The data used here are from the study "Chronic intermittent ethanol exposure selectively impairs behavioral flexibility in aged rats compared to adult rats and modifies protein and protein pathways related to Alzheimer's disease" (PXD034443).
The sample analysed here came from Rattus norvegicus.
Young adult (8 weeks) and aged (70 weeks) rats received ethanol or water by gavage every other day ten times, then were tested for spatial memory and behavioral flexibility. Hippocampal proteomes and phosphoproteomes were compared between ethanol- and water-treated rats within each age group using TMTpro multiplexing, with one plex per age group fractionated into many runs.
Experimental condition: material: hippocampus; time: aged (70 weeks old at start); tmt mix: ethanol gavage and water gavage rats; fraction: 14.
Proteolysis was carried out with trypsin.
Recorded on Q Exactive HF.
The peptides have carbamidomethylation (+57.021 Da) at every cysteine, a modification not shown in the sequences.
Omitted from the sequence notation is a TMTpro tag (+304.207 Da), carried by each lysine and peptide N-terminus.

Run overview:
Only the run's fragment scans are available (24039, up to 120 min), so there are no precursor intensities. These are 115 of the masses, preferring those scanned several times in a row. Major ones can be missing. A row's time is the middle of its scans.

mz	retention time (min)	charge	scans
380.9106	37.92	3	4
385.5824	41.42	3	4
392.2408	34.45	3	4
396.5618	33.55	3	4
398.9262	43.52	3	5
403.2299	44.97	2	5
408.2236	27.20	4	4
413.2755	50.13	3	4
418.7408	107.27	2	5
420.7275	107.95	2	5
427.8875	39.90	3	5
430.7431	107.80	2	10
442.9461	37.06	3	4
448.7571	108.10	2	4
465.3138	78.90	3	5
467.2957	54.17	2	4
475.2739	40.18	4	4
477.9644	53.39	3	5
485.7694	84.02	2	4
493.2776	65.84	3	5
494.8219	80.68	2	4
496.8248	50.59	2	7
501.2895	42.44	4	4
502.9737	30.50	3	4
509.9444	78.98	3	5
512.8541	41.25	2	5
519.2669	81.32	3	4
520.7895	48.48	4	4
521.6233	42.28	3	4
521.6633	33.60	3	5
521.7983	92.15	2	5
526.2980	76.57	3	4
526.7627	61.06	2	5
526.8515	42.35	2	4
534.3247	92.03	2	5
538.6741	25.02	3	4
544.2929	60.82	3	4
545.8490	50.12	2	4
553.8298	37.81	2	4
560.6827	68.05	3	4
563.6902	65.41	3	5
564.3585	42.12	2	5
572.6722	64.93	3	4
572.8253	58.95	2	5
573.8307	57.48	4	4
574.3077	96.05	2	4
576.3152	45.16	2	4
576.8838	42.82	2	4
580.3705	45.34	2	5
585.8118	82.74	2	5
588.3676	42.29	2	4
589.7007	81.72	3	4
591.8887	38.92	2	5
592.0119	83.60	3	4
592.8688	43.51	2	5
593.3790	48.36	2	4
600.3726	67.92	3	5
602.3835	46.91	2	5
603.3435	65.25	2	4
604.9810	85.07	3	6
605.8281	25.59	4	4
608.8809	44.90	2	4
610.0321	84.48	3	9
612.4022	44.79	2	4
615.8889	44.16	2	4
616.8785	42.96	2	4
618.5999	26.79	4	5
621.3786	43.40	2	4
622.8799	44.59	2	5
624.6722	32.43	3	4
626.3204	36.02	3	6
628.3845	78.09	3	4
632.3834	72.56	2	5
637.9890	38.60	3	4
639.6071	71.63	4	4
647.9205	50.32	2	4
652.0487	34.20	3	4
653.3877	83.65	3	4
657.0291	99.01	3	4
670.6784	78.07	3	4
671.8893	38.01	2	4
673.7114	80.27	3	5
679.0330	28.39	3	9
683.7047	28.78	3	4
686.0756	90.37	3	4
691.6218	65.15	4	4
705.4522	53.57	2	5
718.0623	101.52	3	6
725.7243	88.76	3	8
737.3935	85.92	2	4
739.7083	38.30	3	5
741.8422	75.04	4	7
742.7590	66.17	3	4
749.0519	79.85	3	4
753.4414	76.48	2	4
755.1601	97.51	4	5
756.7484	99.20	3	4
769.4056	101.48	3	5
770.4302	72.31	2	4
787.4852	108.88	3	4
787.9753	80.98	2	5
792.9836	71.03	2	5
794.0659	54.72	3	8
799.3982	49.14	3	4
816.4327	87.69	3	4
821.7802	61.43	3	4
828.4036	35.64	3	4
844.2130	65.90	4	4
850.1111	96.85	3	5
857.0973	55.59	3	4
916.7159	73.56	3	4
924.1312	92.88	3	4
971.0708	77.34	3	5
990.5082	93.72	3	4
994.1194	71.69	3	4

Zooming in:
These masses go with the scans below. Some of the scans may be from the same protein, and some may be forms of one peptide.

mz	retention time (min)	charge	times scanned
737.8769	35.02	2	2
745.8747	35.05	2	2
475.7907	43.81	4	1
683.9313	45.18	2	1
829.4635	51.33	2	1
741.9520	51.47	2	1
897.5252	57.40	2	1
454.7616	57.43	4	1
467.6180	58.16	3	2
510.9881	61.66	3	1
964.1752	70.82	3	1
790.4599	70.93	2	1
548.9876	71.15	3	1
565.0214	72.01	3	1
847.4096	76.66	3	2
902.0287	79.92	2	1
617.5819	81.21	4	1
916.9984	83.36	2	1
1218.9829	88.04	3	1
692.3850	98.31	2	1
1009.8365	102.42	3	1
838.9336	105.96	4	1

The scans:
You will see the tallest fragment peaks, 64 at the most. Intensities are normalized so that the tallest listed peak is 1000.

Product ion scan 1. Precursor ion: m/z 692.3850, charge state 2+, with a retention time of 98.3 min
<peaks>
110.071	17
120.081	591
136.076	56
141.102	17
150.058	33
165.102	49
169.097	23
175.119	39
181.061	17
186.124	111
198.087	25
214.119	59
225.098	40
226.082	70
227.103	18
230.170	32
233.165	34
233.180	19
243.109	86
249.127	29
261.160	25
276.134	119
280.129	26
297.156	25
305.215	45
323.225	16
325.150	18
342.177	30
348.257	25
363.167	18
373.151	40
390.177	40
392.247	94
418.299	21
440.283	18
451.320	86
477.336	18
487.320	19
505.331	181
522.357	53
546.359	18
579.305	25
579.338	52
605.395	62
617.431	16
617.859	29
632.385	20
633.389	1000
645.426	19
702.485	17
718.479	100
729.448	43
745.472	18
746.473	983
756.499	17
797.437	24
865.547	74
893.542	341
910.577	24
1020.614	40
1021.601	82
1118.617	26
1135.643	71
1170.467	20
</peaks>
Matched peaks: 120.081 immonium F, 150.058 y1, 186.124 int(NV-CO), 214.119 int(NV), 233.165 int(LF-CO), 243.109 int(QN), 249.127 y2, 261.160 int(LF), 276.134 int(FQ), 305.215 intact tag, 342.177 int(QNV), 363.167 y3, 390.177 int(FQN), 392.247 b1, 477.336 a2, 487.320 b2-H2O, 505.331 b2, 605.395 a3, 633.389 b3, 718.479 a4, 729.448 b4-NH3, 746.473 b4, 865.547 a5, 893.542 b5, 1021.601 b6, 1118.617 b7-NH3, 1135.643 b7
Sequence: SLQLFQNVM (prob. 99%)

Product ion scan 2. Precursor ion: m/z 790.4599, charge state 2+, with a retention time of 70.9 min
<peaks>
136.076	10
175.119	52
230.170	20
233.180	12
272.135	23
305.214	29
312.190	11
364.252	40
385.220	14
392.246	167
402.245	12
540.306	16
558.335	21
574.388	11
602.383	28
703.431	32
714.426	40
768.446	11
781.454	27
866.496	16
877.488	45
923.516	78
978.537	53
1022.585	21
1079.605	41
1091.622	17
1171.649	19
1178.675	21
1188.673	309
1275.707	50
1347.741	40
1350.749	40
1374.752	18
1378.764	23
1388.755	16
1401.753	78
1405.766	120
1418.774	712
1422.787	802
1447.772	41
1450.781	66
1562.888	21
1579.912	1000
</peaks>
Matched peaks: 136.076 immonium Y, 175.119 y1, 272.135 y2-NH3, 305.214 intact tag, 312.190 int(PLT), 364.252 a1, 385.220 y3-NH3, 392.246 b1, 402.245 y3, 558.335 y5, 574.388 a3, 602.383 b3, 703.431 b4, 714.426 y7, 781.454 p-H2O++, 866.496 b5, 877.488 y8, 923.516 b6, 978.537 y9, 1022.585 b7, 1079.605 b8, 1091.622 y10, 1171.649 y11-NH3, 1178.675 b9, 1188.673 y11, 1579.912 p
Sequence: SPLTYGVGVLNR (prob. 99%)

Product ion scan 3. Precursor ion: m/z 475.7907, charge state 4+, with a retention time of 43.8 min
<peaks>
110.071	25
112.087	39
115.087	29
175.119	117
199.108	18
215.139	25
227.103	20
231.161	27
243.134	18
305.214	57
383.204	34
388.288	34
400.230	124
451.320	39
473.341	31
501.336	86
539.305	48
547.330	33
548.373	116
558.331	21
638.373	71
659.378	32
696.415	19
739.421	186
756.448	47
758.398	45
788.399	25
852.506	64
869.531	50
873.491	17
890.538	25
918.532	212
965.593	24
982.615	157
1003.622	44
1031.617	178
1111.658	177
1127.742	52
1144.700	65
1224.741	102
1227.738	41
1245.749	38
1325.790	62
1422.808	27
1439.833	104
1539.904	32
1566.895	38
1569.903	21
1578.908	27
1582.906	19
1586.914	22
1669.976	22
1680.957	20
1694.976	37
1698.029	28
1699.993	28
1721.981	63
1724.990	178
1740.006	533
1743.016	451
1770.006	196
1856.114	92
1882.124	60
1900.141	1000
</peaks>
Matched peaks: 112.087 immonium R-NH3, 175.119 y1, 231.161 b1++, 305.214 intact tag, 383.204 y3-NH3, 400.230 y3, 539.305 y4-NH3, 547.330 y9-H2O++, 558.331 b2-NH3, 638.373 y5-NH3, 659.378 b3-NH3, 739.421 y6-NH3, 756.448 y6, 852.506 y7-NH3, 869.531 y7, 890.538 a5, 918.532 b5, 965.593 y8-NH3, 982.615 y8, 1003.622 a6, 1031.617 b6, 1111.658 y9, 1144.700 b7, 1224.741 y10, 1227.738 b8-H2O, 1245.749 b8, 1325.790 y11, 1422.808 y12-NH3, 1439.833 y12, 1900.141 p
Sequence: RNTLELITVRPQR (prob. 99%)

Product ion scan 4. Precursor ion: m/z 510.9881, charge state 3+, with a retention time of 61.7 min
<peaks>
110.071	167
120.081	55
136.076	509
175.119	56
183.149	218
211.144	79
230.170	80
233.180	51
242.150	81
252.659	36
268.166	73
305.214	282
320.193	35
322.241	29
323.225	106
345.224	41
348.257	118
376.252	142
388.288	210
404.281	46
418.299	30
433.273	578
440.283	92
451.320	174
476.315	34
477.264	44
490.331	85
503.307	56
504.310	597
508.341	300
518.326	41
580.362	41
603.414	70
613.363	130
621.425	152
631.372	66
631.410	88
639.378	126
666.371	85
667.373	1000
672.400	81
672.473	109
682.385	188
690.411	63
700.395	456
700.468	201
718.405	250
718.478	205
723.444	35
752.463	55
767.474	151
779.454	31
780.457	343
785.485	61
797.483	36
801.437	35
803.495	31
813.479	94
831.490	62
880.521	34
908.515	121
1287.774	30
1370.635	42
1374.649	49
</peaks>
Matched peaks: -
Sequence: no peptide assigned

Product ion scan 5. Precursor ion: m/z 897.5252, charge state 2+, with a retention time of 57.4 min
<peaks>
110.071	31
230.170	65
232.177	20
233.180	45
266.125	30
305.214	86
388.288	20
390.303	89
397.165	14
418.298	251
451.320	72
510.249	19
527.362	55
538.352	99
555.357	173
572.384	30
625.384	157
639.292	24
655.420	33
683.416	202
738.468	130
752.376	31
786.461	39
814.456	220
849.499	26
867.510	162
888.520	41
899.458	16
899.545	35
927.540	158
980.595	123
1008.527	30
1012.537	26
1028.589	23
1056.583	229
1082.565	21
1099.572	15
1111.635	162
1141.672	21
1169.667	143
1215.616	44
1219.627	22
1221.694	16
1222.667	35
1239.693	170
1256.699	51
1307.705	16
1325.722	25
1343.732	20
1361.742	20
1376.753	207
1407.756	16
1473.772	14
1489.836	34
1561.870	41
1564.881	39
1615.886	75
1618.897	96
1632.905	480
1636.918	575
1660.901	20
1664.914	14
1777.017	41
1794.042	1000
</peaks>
Matched peaks: 110.071 immonium H, 266.125 int(HQ), 305.214 intact tag, 390.303 a1, 397.165 int(HQM), 418.298 b1, 451.320 y1, 510.249 int(HQMI), 527.362 a2, 538.352 y2, 555.357 b2, 625.384 y3, 655.420 a3, 683.416 b3, 738.468 y4, 786.461 a4, 814.456 b4, 849.499 y5-H2O, 867.510 y5, 888.520 p-H2O++, 899.545 a5, 927.540 b5, 980.595 y6, 1028.589 a6, 1056.583 b6, 1111.635 y7, 1141.672 a7, 1169.667 b7, 1221.694 y8-H2O, 1222.667 y8-NH3, 1239.693 y8, 1256.699 b8, 1325.722 b9-H2O, 1343.732 b9, 1376.753 y9, 1794.042 p
Sequence: LHQMIELSSK (prob. 99%)

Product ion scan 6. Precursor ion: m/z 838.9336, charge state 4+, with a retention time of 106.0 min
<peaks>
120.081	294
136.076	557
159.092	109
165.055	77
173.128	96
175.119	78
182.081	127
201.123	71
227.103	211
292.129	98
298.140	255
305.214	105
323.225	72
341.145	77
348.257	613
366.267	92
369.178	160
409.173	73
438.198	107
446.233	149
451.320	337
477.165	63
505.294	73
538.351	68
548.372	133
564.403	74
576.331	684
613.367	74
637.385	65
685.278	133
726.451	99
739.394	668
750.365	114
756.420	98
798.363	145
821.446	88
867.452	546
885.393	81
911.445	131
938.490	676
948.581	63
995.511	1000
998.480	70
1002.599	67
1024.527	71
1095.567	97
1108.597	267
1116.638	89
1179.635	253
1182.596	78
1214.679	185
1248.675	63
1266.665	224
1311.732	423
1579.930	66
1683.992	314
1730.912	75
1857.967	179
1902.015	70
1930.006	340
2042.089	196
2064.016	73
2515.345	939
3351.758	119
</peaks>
Matched peaks: 136.076 immonium Y, 173.128 int(SI-CO), 182.081 y1, 201.123 int(SI), 227.103 int(PE), 292.129 int(YQ), 298.140 int(PEA), 305.214 intact tag, 341.145 int(PEN), 369.178 int(PEAA), 505.294 b2, 576.331 b3, 685.278 int(PENSEQ), 739.394 b4, 750.365 y7, 867.452 b5, 938.490 b6, 995.511 b7, 1108.597 b8, 1179.635 b9, 1266.665 b10, 2064.016 b17
Sequence: EAAYQAGLASPENSEQLIIALEPEAASIY (prob. 90%)

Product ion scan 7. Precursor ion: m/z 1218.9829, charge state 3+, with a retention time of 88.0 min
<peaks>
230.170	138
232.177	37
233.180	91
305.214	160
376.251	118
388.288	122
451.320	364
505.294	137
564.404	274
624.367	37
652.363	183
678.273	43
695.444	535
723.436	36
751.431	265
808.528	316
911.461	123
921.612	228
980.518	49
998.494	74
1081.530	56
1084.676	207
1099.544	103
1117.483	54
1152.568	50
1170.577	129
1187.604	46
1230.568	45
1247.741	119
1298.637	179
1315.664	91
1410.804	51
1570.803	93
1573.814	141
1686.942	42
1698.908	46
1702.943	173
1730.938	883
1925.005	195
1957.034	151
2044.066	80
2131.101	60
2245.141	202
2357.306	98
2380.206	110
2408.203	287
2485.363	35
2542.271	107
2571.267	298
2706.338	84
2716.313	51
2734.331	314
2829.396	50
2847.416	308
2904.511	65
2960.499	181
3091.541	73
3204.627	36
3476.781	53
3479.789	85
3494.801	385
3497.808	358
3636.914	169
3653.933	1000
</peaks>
Matched peaks: 305.214 intact tag, 376.251 b1, 451.320 y1, 505.294 b2, 564.404 y2, 624.367 y7++, 652.363 b3, 678.273 int(PESSNY), 695.444 y3, 723.436 a4, 751.431 b4, 808.528 y4, 911.461 b5, 921.612 y5, 998.494 b6, 1081.530 b7-H2O, 1084.676 y6, 1099.544 b7, 1152.568 b8-H2O, 1170.577 b8, 1247.741 y7, 1298.637 b9, 1410.804 y8, 1698.908 y11, 1702.943 a10, 1730.938 b10, 1925.005 y13, 1957.034 b12, 2044.066 b13, 2131.101 b14, 2245.141 b15, 2357.306 y14, 2380.206 a16, 2408.203 b16, 2485.363 y15, 2571.267 b17, 2706.338 a18, 2716.313 b18-H2O, 2734.331 b18, 2829.396 b19-H2O, 2847.416 b19, 2904.511 y19, 2960.499 b20, 3091.541 b21, 3204.627 b22
Sequence: AEFVCSTAQKPESSNYYYLIMLK (prob. 99%)

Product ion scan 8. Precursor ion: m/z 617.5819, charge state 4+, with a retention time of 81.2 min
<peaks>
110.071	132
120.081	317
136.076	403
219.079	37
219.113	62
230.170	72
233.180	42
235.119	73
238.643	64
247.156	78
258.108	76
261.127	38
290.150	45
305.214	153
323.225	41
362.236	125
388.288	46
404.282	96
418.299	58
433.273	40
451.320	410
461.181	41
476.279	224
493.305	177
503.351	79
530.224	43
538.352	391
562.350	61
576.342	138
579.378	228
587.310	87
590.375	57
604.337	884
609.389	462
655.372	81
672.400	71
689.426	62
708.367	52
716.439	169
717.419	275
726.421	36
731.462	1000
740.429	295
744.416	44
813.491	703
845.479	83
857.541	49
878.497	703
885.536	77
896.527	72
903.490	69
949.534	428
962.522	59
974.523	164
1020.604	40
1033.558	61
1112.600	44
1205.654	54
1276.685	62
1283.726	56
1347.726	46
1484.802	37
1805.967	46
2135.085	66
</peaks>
Matched peaks: 110.071 immonium H, 120.081 immonium F, 290.150 int(FAA), 305.214 intact tag, 362.236 b1, 451.320 y1, 476.279 b2, 562.350 y2-NH3, 576.342 a3, 579.378 y2, 587.310 b3-NH3, 604.337 b3, 689.426 a4, 716.439 y3, 717.419 b4, 813.491 y4, 845.479 b5, 974.523 b6
Sequence: GNQLQEFAAM(+15.99)LMPHQK (prob. 50%) / GNQLQEFAAMLM(+15.99)PHQK (prob. 50%)
These differ only in where the modification sits.

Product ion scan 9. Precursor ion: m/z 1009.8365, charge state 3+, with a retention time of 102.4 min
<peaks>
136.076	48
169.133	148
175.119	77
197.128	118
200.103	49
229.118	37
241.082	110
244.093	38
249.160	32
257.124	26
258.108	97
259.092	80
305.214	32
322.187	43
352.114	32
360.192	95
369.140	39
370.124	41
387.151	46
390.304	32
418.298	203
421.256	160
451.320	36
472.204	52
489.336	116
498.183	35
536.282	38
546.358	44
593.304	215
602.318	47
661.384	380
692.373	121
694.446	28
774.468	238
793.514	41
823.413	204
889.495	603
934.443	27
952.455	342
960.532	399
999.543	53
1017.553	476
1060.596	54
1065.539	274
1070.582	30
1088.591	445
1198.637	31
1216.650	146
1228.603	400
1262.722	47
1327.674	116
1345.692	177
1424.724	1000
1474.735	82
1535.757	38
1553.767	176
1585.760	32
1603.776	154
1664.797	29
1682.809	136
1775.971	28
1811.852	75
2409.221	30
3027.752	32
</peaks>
Matched peaks: 136.076 immonium Y, 169.133 int(PV-CO), 175.119 y1, 197.128 int(PV), 200.103 int(AQ), 229.118 int(DL), 241.082 int(EE-H2O), 244.093 int(AGD), 257.124 int(GAQ), 258.108 int(QE), 259.092 int(EE), 305.214 intact tag, 322.187 y2, 360.192 int(PVY), 369.140 int(QEE-H2O), 387.151 int(QEE), 390.304 a1, 418.298 b1, 421.256 y3, 489.336 b2, 536.282 y4, 546.358 b3, 593.304 y5, 602.318 int(PVYIE), 661.384 b4, 692.373 y6, 774.468 b5, 823.413 y7, 889.495 b6, 934.443 y8-H2O, 952.455 y8, 960.532 b7, 999.543 b8-H2O, 1017.553 b8, 1060.596 a9, 1065.539 y9, 1070.582 b9-H2O, 1088.591 b9, 1198.637 b10-H2O, 1216.650 b10, 1228.603 y10, 1327.674 y11, 1345.692 b11, 1424.724 y12, 1474.735 b12, 1535.757 y13-H2O, 1553.767 y13, 1585.760 b13-H2O, 1603.776 b13, 1664.797 y14-H2O, 1682.809 y14, 1811.852 y15
Sequence: IAGDLDAGAQEEEPVYIEMVGDVFR (prob. 99%)

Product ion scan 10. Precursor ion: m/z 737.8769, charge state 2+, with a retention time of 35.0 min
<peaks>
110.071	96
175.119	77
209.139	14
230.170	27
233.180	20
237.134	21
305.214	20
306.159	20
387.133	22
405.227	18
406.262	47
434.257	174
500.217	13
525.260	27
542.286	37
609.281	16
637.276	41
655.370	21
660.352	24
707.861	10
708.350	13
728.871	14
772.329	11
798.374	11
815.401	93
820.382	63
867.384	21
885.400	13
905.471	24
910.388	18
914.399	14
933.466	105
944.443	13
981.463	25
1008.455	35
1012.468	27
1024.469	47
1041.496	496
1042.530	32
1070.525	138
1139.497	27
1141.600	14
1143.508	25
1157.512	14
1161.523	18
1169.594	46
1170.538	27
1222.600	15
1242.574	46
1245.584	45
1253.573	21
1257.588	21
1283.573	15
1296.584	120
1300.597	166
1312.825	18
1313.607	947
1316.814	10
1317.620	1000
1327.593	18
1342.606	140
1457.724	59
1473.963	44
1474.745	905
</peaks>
Matched peaks: 110.071 immonium H, 175.119 y1, 305.214 intact tag, 306.159 y2, 387.133 int(PEC), 405.227 y3, 406.262 a1, 434.257 b1, 500.217 int(PECI), 525.260 y4-NH3, 542.286 y4, 637.276 int(PECIH), 655.370 y5, 660.352 b3, 728.871 p-H2O++, 798.374 y6-NH3, 815.401 y6, 820.382 b4, 905.471 a5, 933.466 b5, 944.443 y7, 1024.469 y8-NH3, 1041.496 y8, 1042.530 a6, 1070.525 b6, 1141.600 a7, 1169.594 b7, 1474.745 p
Sequence: EPECIHVMR (prob. 99%)

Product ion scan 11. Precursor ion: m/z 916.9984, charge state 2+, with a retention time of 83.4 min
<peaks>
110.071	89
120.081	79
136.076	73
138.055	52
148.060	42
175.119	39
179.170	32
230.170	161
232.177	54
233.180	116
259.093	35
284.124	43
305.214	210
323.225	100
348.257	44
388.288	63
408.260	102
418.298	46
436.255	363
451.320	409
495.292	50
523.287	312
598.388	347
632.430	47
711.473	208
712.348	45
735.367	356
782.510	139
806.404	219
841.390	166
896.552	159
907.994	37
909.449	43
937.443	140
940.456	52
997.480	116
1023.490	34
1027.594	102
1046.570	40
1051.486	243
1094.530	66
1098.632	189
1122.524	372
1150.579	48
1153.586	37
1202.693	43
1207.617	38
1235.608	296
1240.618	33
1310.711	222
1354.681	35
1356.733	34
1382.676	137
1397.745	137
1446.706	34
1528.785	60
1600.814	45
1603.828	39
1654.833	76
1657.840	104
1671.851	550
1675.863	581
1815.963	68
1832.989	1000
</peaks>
Matched peaks: 120.081 immonium F, 284.124 int(PDA), 305.214 intact tag, 408.260 a1, 436.255 b1, 451.320 y1, 495.292 a2, 523.287 b2, 598.388 y2, 711.473 y3, 735.367 b4, 782.510 y4, 806.404 b5, 896.552 y5, 907.994 p-H2O++, 909.449 a6, 937.443 b6, 1023.490 a7, 1027.594 y6, 1051.486 b7, 1094.530 a8, 1098.632 y7, 1122.524 b8, 1207.617 a9, 1235.608 b9, 1310.711 y9, 1354.681 a10, 1382.676 b10, 1397.745 y10, 1832.989 p
Sequence: MSPDAMNALFK (prob. 99%)

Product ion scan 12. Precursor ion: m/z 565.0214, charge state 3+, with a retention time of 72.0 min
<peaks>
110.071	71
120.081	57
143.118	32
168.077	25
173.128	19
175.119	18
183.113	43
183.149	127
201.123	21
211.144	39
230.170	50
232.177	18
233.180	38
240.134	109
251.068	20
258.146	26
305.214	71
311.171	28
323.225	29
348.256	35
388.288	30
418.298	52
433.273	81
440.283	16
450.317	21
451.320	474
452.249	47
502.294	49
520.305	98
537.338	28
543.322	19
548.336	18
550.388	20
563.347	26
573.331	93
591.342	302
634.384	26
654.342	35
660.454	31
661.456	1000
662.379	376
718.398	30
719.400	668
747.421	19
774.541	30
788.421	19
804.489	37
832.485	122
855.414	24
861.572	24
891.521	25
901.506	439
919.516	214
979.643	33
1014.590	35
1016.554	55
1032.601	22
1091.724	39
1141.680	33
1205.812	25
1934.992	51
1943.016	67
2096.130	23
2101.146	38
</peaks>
Matched peaks: 173.128 int(LS-CO), 183.113 int(LS-H2O), 183.149 int(LP-CO), 201.123 int(LS), 211.144 int(LP), 240.134 int(GLS-H2O), 258.146 int(GLS), 305.214 intact tag, 433.273 b1, 451.320 y1, 502.294 b2-H2O, 520.305 b2, 563.347 a3, 573.331 b3-H2O, 591.342 b3, 634.384 a4, 661.456 y3, 662.379 b4, 719.400 b5, 774.541 y4, 804.489 a6, 832.485 b6, 861.572 y5, 891.521 a7, 901.506 b7-H2O, 919.516 b7, 1014.590 b8-H2O, 1032.601 b8
Sequence: QSAAGLSLPLK (prob. 99%)

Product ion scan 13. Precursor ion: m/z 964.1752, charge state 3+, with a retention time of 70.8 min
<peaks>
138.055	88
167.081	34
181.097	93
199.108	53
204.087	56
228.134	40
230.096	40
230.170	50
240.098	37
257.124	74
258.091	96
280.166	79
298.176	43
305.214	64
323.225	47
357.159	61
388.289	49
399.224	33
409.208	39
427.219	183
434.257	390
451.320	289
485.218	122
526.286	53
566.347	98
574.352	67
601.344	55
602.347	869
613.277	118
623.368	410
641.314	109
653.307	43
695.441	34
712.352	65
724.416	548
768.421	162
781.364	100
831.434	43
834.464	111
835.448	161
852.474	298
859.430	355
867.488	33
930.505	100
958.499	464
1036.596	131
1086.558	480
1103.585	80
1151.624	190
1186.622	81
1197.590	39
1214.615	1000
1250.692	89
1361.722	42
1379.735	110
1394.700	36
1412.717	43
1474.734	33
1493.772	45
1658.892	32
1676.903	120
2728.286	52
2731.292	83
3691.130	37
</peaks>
Matched peaks: 181.097 int(PT-H2O), 199.108 int(PT), 228.134 int(VQ), 230.096 int(PC-CO), 257.124 int(QQ), 258.091 int(PC), 280.166 int(PTV-H2O), 298.176 int(PTV), 305.214 intact tag, 357.159 int(PCV), 399.224 int(VN(+0.98)AL), 427.219 int(PTVE), 434.257 b1, 451.320 y1, 485.218 int(PCVQ), 526.286 int(PTVEV), 566.347 y2, 574.352 a3, 602.347 b3, 613.277 int(PCVQQ), 623.368 y3, 641.314 int(PTVEVN(+0.98)), 653.307 int(PAPCVQ), 724.416 y4, 831.434 a5, 834.464 y5-H2O, 835.448 y5-NH3, 852.474 y5, 859.430 b5, 930.505 a6, 958.499 b6, 1036.596 y7, 1086.558 b7, 1151.624 y8, 1186.622 a8, 1197.590 b8-NH3, 1214.615 b8, 1250.692 y9, 1361.722 y10-H2O, 1379.735 y10, 1394.700 b10-H2O, 1412.717 b10, 1493.772 b11-H2O, 1658.892 y13-H2O, 1676.903 y13
Sequence: EPAPCVQQPTVEVN(+0.98)ALQTGDK (prob. 99%)

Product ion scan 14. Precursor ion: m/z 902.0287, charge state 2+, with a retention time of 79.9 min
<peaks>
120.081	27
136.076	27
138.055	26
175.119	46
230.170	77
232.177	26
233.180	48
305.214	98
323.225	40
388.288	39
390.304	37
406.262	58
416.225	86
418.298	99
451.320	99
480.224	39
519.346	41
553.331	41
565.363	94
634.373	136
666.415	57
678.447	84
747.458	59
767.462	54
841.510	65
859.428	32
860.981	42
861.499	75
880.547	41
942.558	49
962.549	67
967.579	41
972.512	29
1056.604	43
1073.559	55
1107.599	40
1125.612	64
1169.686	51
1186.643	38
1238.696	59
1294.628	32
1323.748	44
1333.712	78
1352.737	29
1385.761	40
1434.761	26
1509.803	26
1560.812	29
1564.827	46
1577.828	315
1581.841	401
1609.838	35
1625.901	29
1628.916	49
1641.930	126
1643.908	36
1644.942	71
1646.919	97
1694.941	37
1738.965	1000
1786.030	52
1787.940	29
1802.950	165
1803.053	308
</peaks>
Matched peaks: 136.076 immonium Y, 305.214 intact tag, 390.304 a1, 418.298 b1, 451.320 y1, 519.346 b2, 565.363 y2, 634.373 b3, 678.447 y3, 747.458 b4, 841.510 y4, 861.499 b5, 942.558 y5, 962.549 b6, 1056.604 y6, 1107.599 b7-H2O, 1125.612 b7, 1169.686 y7, 1238.696 b8, 1352.737 b9, 1385.761 y9, 1803.053 p
Sequence: LTDLNTYLNK (prob. 99%)

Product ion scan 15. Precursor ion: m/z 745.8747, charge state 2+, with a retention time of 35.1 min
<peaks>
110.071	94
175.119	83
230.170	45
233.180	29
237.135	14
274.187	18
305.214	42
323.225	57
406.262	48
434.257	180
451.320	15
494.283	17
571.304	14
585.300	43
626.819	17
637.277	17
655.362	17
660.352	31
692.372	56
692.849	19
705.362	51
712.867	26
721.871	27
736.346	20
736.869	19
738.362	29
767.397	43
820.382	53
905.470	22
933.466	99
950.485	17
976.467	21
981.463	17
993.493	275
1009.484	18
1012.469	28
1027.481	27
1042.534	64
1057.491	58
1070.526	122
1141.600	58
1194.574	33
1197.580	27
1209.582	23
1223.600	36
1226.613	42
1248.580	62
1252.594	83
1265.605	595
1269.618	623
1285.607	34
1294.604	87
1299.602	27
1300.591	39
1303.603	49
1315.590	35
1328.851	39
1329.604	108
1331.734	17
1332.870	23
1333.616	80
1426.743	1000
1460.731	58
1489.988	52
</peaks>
Compared with scan 10, the neutral mass is about 16.00 Da heavier. The peaks in common include scan 10's b1, b3, b4, b5, b6 and y1. Moved by the same mass: scan 10's y8 to 1057.491.
Matched peaks: 110.071 immonium H, 175.119 y1, 305.214 intact tag, 406.262 a1, 434.257 b1, 494.283 y4-CH4SO, 585.300 b7++, 660.352 b3, 736.869 p-H2O++, 767.397 y6-CH4SO, 820.382 b4, 905.470 a5, 933.466 b5, 993.493 y8-CH4SO, 1042.534 a6, 1057.491 y8, 1070.526 b6
Sequence: EPECIHVM(+15.99)R (prob. 99%)

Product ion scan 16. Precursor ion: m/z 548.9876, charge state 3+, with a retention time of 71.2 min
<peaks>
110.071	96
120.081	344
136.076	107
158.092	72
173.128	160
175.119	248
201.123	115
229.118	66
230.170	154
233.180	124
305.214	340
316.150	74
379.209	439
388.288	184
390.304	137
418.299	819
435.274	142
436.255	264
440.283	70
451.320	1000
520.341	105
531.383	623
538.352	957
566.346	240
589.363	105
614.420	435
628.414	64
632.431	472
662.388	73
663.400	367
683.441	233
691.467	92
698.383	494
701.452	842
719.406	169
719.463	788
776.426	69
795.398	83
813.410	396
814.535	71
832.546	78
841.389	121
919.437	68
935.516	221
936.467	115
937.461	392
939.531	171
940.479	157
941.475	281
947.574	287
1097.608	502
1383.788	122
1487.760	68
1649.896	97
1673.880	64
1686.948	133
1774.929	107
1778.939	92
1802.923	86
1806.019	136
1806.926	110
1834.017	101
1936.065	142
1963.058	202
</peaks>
Matched peaks: 173.128 int(SL-CO), 201.123 int(SL), 229.118 int(LD), 305.214 intact tag, 316.150 int(SLD), 390.304 a1, 418.299 b1, 451.320 y1, 520.341 y2-H2O, 531.383 b2, 538.352 y2, 614.420 b3-H2O, 632.431 b3, 691.467 a4, 698.383 y3, 701.452 b4-H2O, 719.463 b4, 795.398 y4-H2O, 813.410 y4, 814.535 b5-H2O, 832.546 b5, 947.574 b6
Sequence: LLTSLDCSK (prob. 99%)

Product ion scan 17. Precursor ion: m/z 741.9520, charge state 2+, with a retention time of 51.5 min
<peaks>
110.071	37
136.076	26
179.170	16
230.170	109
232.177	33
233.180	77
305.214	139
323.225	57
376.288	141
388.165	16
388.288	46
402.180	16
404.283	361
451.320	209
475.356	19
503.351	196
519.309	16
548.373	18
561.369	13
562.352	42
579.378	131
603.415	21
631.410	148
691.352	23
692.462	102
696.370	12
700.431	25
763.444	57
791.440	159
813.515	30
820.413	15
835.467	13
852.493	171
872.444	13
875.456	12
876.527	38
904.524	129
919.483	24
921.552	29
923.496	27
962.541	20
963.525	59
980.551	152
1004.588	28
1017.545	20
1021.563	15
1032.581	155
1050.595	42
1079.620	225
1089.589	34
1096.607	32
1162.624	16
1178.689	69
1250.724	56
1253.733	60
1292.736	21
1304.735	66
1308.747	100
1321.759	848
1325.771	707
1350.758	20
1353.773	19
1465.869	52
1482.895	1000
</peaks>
Matched peaks: 305.214 intact tag, 376.288 a1, 388.165 int(VQC), 402.180 int(QCL), 404.283 b1, 451.320 y1, 475.356 a2, 503.351 b2, 561.369 y2-H2O, 562.352 y2-NH3, 579.378 y2, 603.415 a3, 631.410 b3, 692.462 y3, 763.444 a4, 791.440 b4, 835.467 y4-NH3, 852.493 y4, 876.527 a5, 904.524 b5, 963.525 y5-NH3, 980.551 y5, 1004.588 a6, 1032.581 b6, 1079.620 y6, 1482.895 p
Sequence: VVQCLQK (prob. 99%)

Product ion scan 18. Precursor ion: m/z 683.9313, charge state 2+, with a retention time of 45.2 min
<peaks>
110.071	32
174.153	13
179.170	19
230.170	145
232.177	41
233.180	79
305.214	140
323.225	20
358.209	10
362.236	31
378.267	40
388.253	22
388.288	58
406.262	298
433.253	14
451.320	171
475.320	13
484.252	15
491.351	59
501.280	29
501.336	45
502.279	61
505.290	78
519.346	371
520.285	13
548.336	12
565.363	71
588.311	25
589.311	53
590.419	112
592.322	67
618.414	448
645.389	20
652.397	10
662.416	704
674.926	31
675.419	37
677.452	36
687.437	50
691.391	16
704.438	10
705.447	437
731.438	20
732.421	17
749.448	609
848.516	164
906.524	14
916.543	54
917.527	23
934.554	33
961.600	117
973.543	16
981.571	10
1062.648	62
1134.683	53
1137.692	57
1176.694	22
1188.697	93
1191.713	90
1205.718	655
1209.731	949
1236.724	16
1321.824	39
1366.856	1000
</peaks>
Matched peaks: 305.214 intact tag, 378.267 a1, 406.262 b1, 451.320 y1, 491.351 a2, 501.336 b2-H2O, 519.346 b2, 548.336 y2-NH3, 565.363 y2, 590.419 a3, 618.414 b3, 645.389 y3-NH3, 662.416 y3, 674.926 p-H2O++, 675.419 p-NH3++, 677.452 a4, 687.437 b4-H2O, 705.447 b4, 731.438 y4-H2O, 732.421 y4-NH3, 749.448 y4, 848.516 y5, 916.543 b6, 961.600 y6, 1366.856 p
Sequence: TLVSPNK (prob. 99%)

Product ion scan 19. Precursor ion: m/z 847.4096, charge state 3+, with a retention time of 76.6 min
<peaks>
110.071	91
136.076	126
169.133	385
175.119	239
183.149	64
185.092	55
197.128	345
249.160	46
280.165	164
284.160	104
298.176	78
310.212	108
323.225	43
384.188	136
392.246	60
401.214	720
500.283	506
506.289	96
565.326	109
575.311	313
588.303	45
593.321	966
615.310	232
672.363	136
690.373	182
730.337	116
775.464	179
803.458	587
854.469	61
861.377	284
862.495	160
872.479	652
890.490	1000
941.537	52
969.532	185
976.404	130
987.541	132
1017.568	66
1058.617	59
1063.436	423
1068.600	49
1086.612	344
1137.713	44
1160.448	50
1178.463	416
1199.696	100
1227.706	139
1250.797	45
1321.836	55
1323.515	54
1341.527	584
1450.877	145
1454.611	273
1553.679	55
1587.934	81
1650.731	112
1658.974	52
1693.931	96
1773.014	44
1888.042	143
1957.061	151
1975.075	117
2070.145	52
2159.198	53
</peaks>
Matched peaks: 136.076 immonium Y, 169.133 int(PV-CO), 175.119 y1, 185.092 int(SP), 197.128 int(PV), 280.165 int(SPL-H2O), 284.160 int(SPV), 298.176 int(SPL), 310.212 int(PVI), 384.188 y3-NH3, 392.246 b1, 401.214 y3, 500.283 y4, 506.289 b3, 565.326 a4, 575.311 b4-H2O, 588.303 int(PVIYD), 593.321 b4, 615.310 y5, 672.363 b5-H2O, 690.373 b5, 730.337 y6, 775.464 a6, 803.458 b6, 861.377 y7, 862.495 a7, 872.479 b7-H2O, 890.490 b7, 969.532 b8-H2O, 976.404 y8, 987.541 b8, 1058.617 a9, 1063.436 y9, 1068.600 b9-H2O, 1086.612 b9, 1160.448 y10-H2O, 1178.463 y10, 1199.696 b10, 1323.515 y11-H2O, 1341.527 y11, 1454.611 y12, 1553.679 y13, 1650.731 y14
Sequence: SGGSPLSPVIYDSDMDDVPER (prob. 99%)

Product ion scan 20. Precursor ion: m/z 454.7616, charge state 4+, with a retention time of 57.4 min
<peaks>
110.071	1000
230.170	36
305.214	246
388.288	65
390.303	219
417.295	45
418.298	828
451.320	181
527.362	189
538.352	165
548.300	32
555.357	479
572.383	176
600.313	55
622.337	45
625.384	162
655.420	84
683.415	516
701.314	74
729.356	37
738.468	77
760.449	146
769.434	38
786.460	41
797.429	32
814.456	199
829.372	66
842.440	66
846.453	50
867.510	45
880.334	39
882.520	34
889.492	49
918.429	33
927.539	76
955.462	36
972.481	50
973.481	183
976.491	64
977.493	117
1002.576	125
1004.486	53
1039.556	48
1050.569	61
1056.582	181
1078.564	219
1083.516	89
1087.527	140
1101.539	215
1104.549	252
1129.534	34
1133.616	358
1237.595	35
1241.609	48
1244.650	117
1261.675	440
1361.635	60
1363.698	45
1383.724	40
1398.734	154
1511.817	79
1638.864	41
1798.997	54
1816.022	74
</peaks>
Against scan 5, the neutral mass is about 21.98 Da heavier. The peaks in common include that scan's b2, b3, b4, b5, y1, y2, y3 and y4. Moved by the same mass: scan 5's b6 to 1078.564, y5 to 889.492, y6 to 1002.576, y7 to 1133.616, y8 to 1261.675.
Matched peaks: 110.071 immonium H, 305.214 intact tag, 390.303 a1, 418.298 b1, 451.320 y1, 527.362 a2, 538.352 y2, 555.357 b2, 622.337 y8-H2O++, 625.384 y3, 655.420 a3, 683.415 b3, 738.468 y4, 786.460 a4, 797.429 b4-NH3, 814.456 b4, 889.492 y5, 927.539 b5, 1002.576 y6, 1050.569 a6, 1078.564 b6, 1133.616 y7, 1244.650 y8-NH3, 1261.675 y8, 1398.734 y9, 1816.022 p
Sequence: LHQMIELSSK plus a sodium ion in place of a proton (+21.982 Da), site not determined (prob. 90%)

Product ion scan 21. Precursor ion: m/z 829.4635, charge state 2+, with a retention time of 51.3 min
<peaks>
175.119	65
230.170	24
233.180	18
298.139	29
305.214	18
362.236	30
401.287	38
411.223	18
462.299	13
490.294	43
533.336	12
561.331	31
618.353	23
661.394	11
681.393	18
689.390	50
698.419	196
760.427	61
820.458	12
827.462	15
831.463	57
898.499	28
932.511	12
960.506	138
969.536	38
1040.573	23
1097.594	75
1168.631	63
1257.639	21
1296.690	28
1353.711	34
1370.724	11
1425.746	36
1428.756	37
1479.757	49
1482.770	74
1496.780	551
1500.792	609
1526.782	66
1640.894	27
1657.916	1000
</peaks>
Matched peaks: 175.119 y1, 298.139 int(AEP), 305.214 intact tag, 362.236 b1, 401.287 y3, 411.223 int(PAEL), 462.299 a2, 490.294 b2, 533.336 a3, 561.331 b3, 618.353 b4, 661.394 a5, 681.393 y6-NH3, 689.390 b5, 698.419 y6, 760.427 b6, 820.458 p-H2O++, 827.462 y7, 831.463 b7, 898.499 y8, 932.511 a8, 960.506 b8, 969.536 y9, 1040.573 y10, 1097.594 y11, 1168.631 y12, 1257.639 b11, 1296.690 y13, 1370.724 b12, 1657.916 p
Sequence: GQAGAAAEPAELIR (prob. 99%)

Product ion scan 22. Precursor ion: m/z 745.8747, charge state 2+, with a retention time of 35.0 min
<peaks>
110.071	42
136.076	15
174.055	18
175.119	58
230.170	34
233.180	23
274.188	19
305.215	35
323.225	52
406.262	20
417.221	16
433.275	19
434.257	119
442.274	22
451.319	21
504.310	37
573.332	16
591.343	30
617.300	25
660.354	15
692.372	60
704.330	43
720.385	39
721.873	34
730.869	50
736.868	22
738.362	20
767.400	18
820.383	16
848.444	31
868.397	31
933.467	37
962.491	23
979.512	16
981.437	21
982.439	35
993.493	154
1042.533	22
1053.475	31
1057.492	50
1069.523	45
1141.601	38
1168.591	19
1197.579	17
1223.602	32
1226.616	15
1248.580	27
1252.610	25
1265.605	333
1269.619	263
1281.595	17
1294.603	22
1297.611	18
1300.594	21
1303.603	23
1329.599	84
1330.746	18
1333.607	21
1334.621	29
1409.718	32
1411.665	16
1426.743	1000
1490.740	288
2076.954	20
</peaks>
Same precursor as scan 15 and at about the same time. The peaks in common include that scan's b1, b3, b4, b5, y1 and y8.
Matched peaks: 110.071 immonium H, 175.119 y1, 305.215 intact tag, 406.262 a1, 434.257 b1, 660.354 b3, 736.868 p-H2O++, 767.400 y6-CH4SO, 820.383 b4, 933.467 b5, 993.493 y8-CH4SO, 1057.492 y8, 1490.740 p
Sequence: EPECIHVM(+15.99)R (prob. 90%)

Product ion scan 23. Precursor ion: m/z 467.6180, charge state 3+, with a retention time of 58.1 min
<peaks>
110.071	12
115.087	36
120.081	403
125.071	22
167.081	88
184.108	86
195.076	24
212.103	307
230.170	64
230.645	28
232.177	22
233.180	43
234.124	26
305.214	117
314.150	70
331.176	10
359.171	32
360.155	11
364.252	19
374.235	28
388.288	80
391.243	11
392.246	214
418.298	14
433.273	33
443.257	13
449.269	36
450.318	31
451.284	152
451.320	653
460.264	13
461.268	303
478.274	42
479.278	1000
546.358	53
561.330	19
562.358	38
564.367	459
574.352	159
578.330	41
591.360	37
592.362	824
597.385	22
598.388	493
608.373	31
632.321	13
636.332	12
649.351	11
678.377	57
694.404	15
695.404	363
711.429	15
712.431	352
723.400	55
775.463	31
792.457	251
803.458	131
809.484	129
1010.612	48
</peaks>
Matched peaks: 120.081 immonium F, 184.108 int(PN-CO), 212.103 int(PN), 305.214 intact tag, 359.171 int(PNF), 364.252 a1, 392.246 b1, 451.284 a2, 451.320 y1, 461.268 b2-H2O, 479.278 b2, 564.367 a3, 574.352 b3-H2O, 592.362 b3, 598.388 y2, 695.404 y3-NH3, 712.431 y3, 775.463 a5, 792.457 y4-NH3, 803.458 b5, 809.484 y4
Sequence: SSLPNFK (prob. 99%)

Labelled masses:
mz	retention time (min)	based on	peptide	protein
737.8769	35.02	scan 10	EPECIHVMR	Hspa12a
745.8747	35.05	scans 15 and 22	EPECIHVM(+15.99)R	Hspa12a
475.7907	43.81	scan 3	RNTLELITVRPQR	Anln
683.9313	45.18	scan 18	TLVSPNK	Bcas1
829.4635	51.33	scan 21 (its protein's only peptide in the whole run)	GQAGAAAEPAELIR	Ttc9 (rests on one peptide)
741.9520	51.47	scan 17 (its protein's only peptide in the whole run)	VVQCLQK	Afg1l (rests on one peptide)
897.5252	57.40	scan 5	LHQMIELSSK	Hspa12a
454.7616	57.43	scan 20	LHQMIELSSK + a sodium ion in place of a proton (+21.982 Da) (site open)	Hspa12a
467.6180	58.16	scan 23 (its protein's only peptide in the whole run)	SSLPNFK	Snx6 (rests on one peptide)
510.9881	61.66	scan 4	no label	-
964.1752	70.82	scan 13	EPAPCVQQPTVEVN(+0.98)ALQTGDK	Bcas1
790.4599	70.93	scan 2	SPLTYGVGVLNR	Hspa12a
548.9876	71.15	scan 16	LLTSLDCSK	Kctd4
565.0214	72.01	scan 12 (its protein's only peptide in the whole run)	QSAAGLSLPLK	Retreg1 (rests on one peptide)
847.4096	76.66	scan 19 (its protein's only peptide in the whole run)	SGGSPLSPVIYDSDMDDVPER	Sez6l2 (rests on one peptide)
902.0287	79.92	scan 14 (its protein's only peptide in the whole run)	LTDLNTYLNK	Pick1 (rests on one peptide)
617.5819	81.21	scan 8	GNQLQEFAAM(+15.99)LMPHQK (site uncertain)	Cops4
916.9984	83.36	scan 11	MSPDAMNALFK	Hspa12a
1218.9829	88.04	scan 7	AEFVCSTAQKPESSNYYYLIMLK	Anln
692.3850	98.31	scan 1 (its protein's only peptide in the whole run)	SLQLFQNVM	Kcnip1 (rests on one peptide)
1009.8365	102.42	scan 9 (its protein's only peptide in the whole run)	IAGDLDAGAQEEEPVYIEMVGDVFR	Nyap1 (rests on one peptide)
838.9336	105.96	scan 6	EAAYQAGLASPENSEQLIIALEPEAASIY	Hspa12a

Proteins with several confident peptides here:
- Scans 2, 5, 6, 10, 11, 15, 20 and 22: 5 peptides of Heat shock 70 kDa protein 12A (Hspa12a, A0A8I6A691). These scans cover residues 93-101, 233-261, 267-276, 459-469 and 549-560 of its 691 residues.
- Scans 3 and 7: 2 peptides of Anillin, actin binding protein (Anln, A0A8I6AE50). These scans cover residues 807-829 and 1063-1075 of its 1134 residues.
- Scans 13 and 18: 2 peptides of Breast carcinoma-amplified sequence 1 homolog (Bcas1, Q3ZB98). These scans cover residues 293-299 and 526-546 of its 589 residues.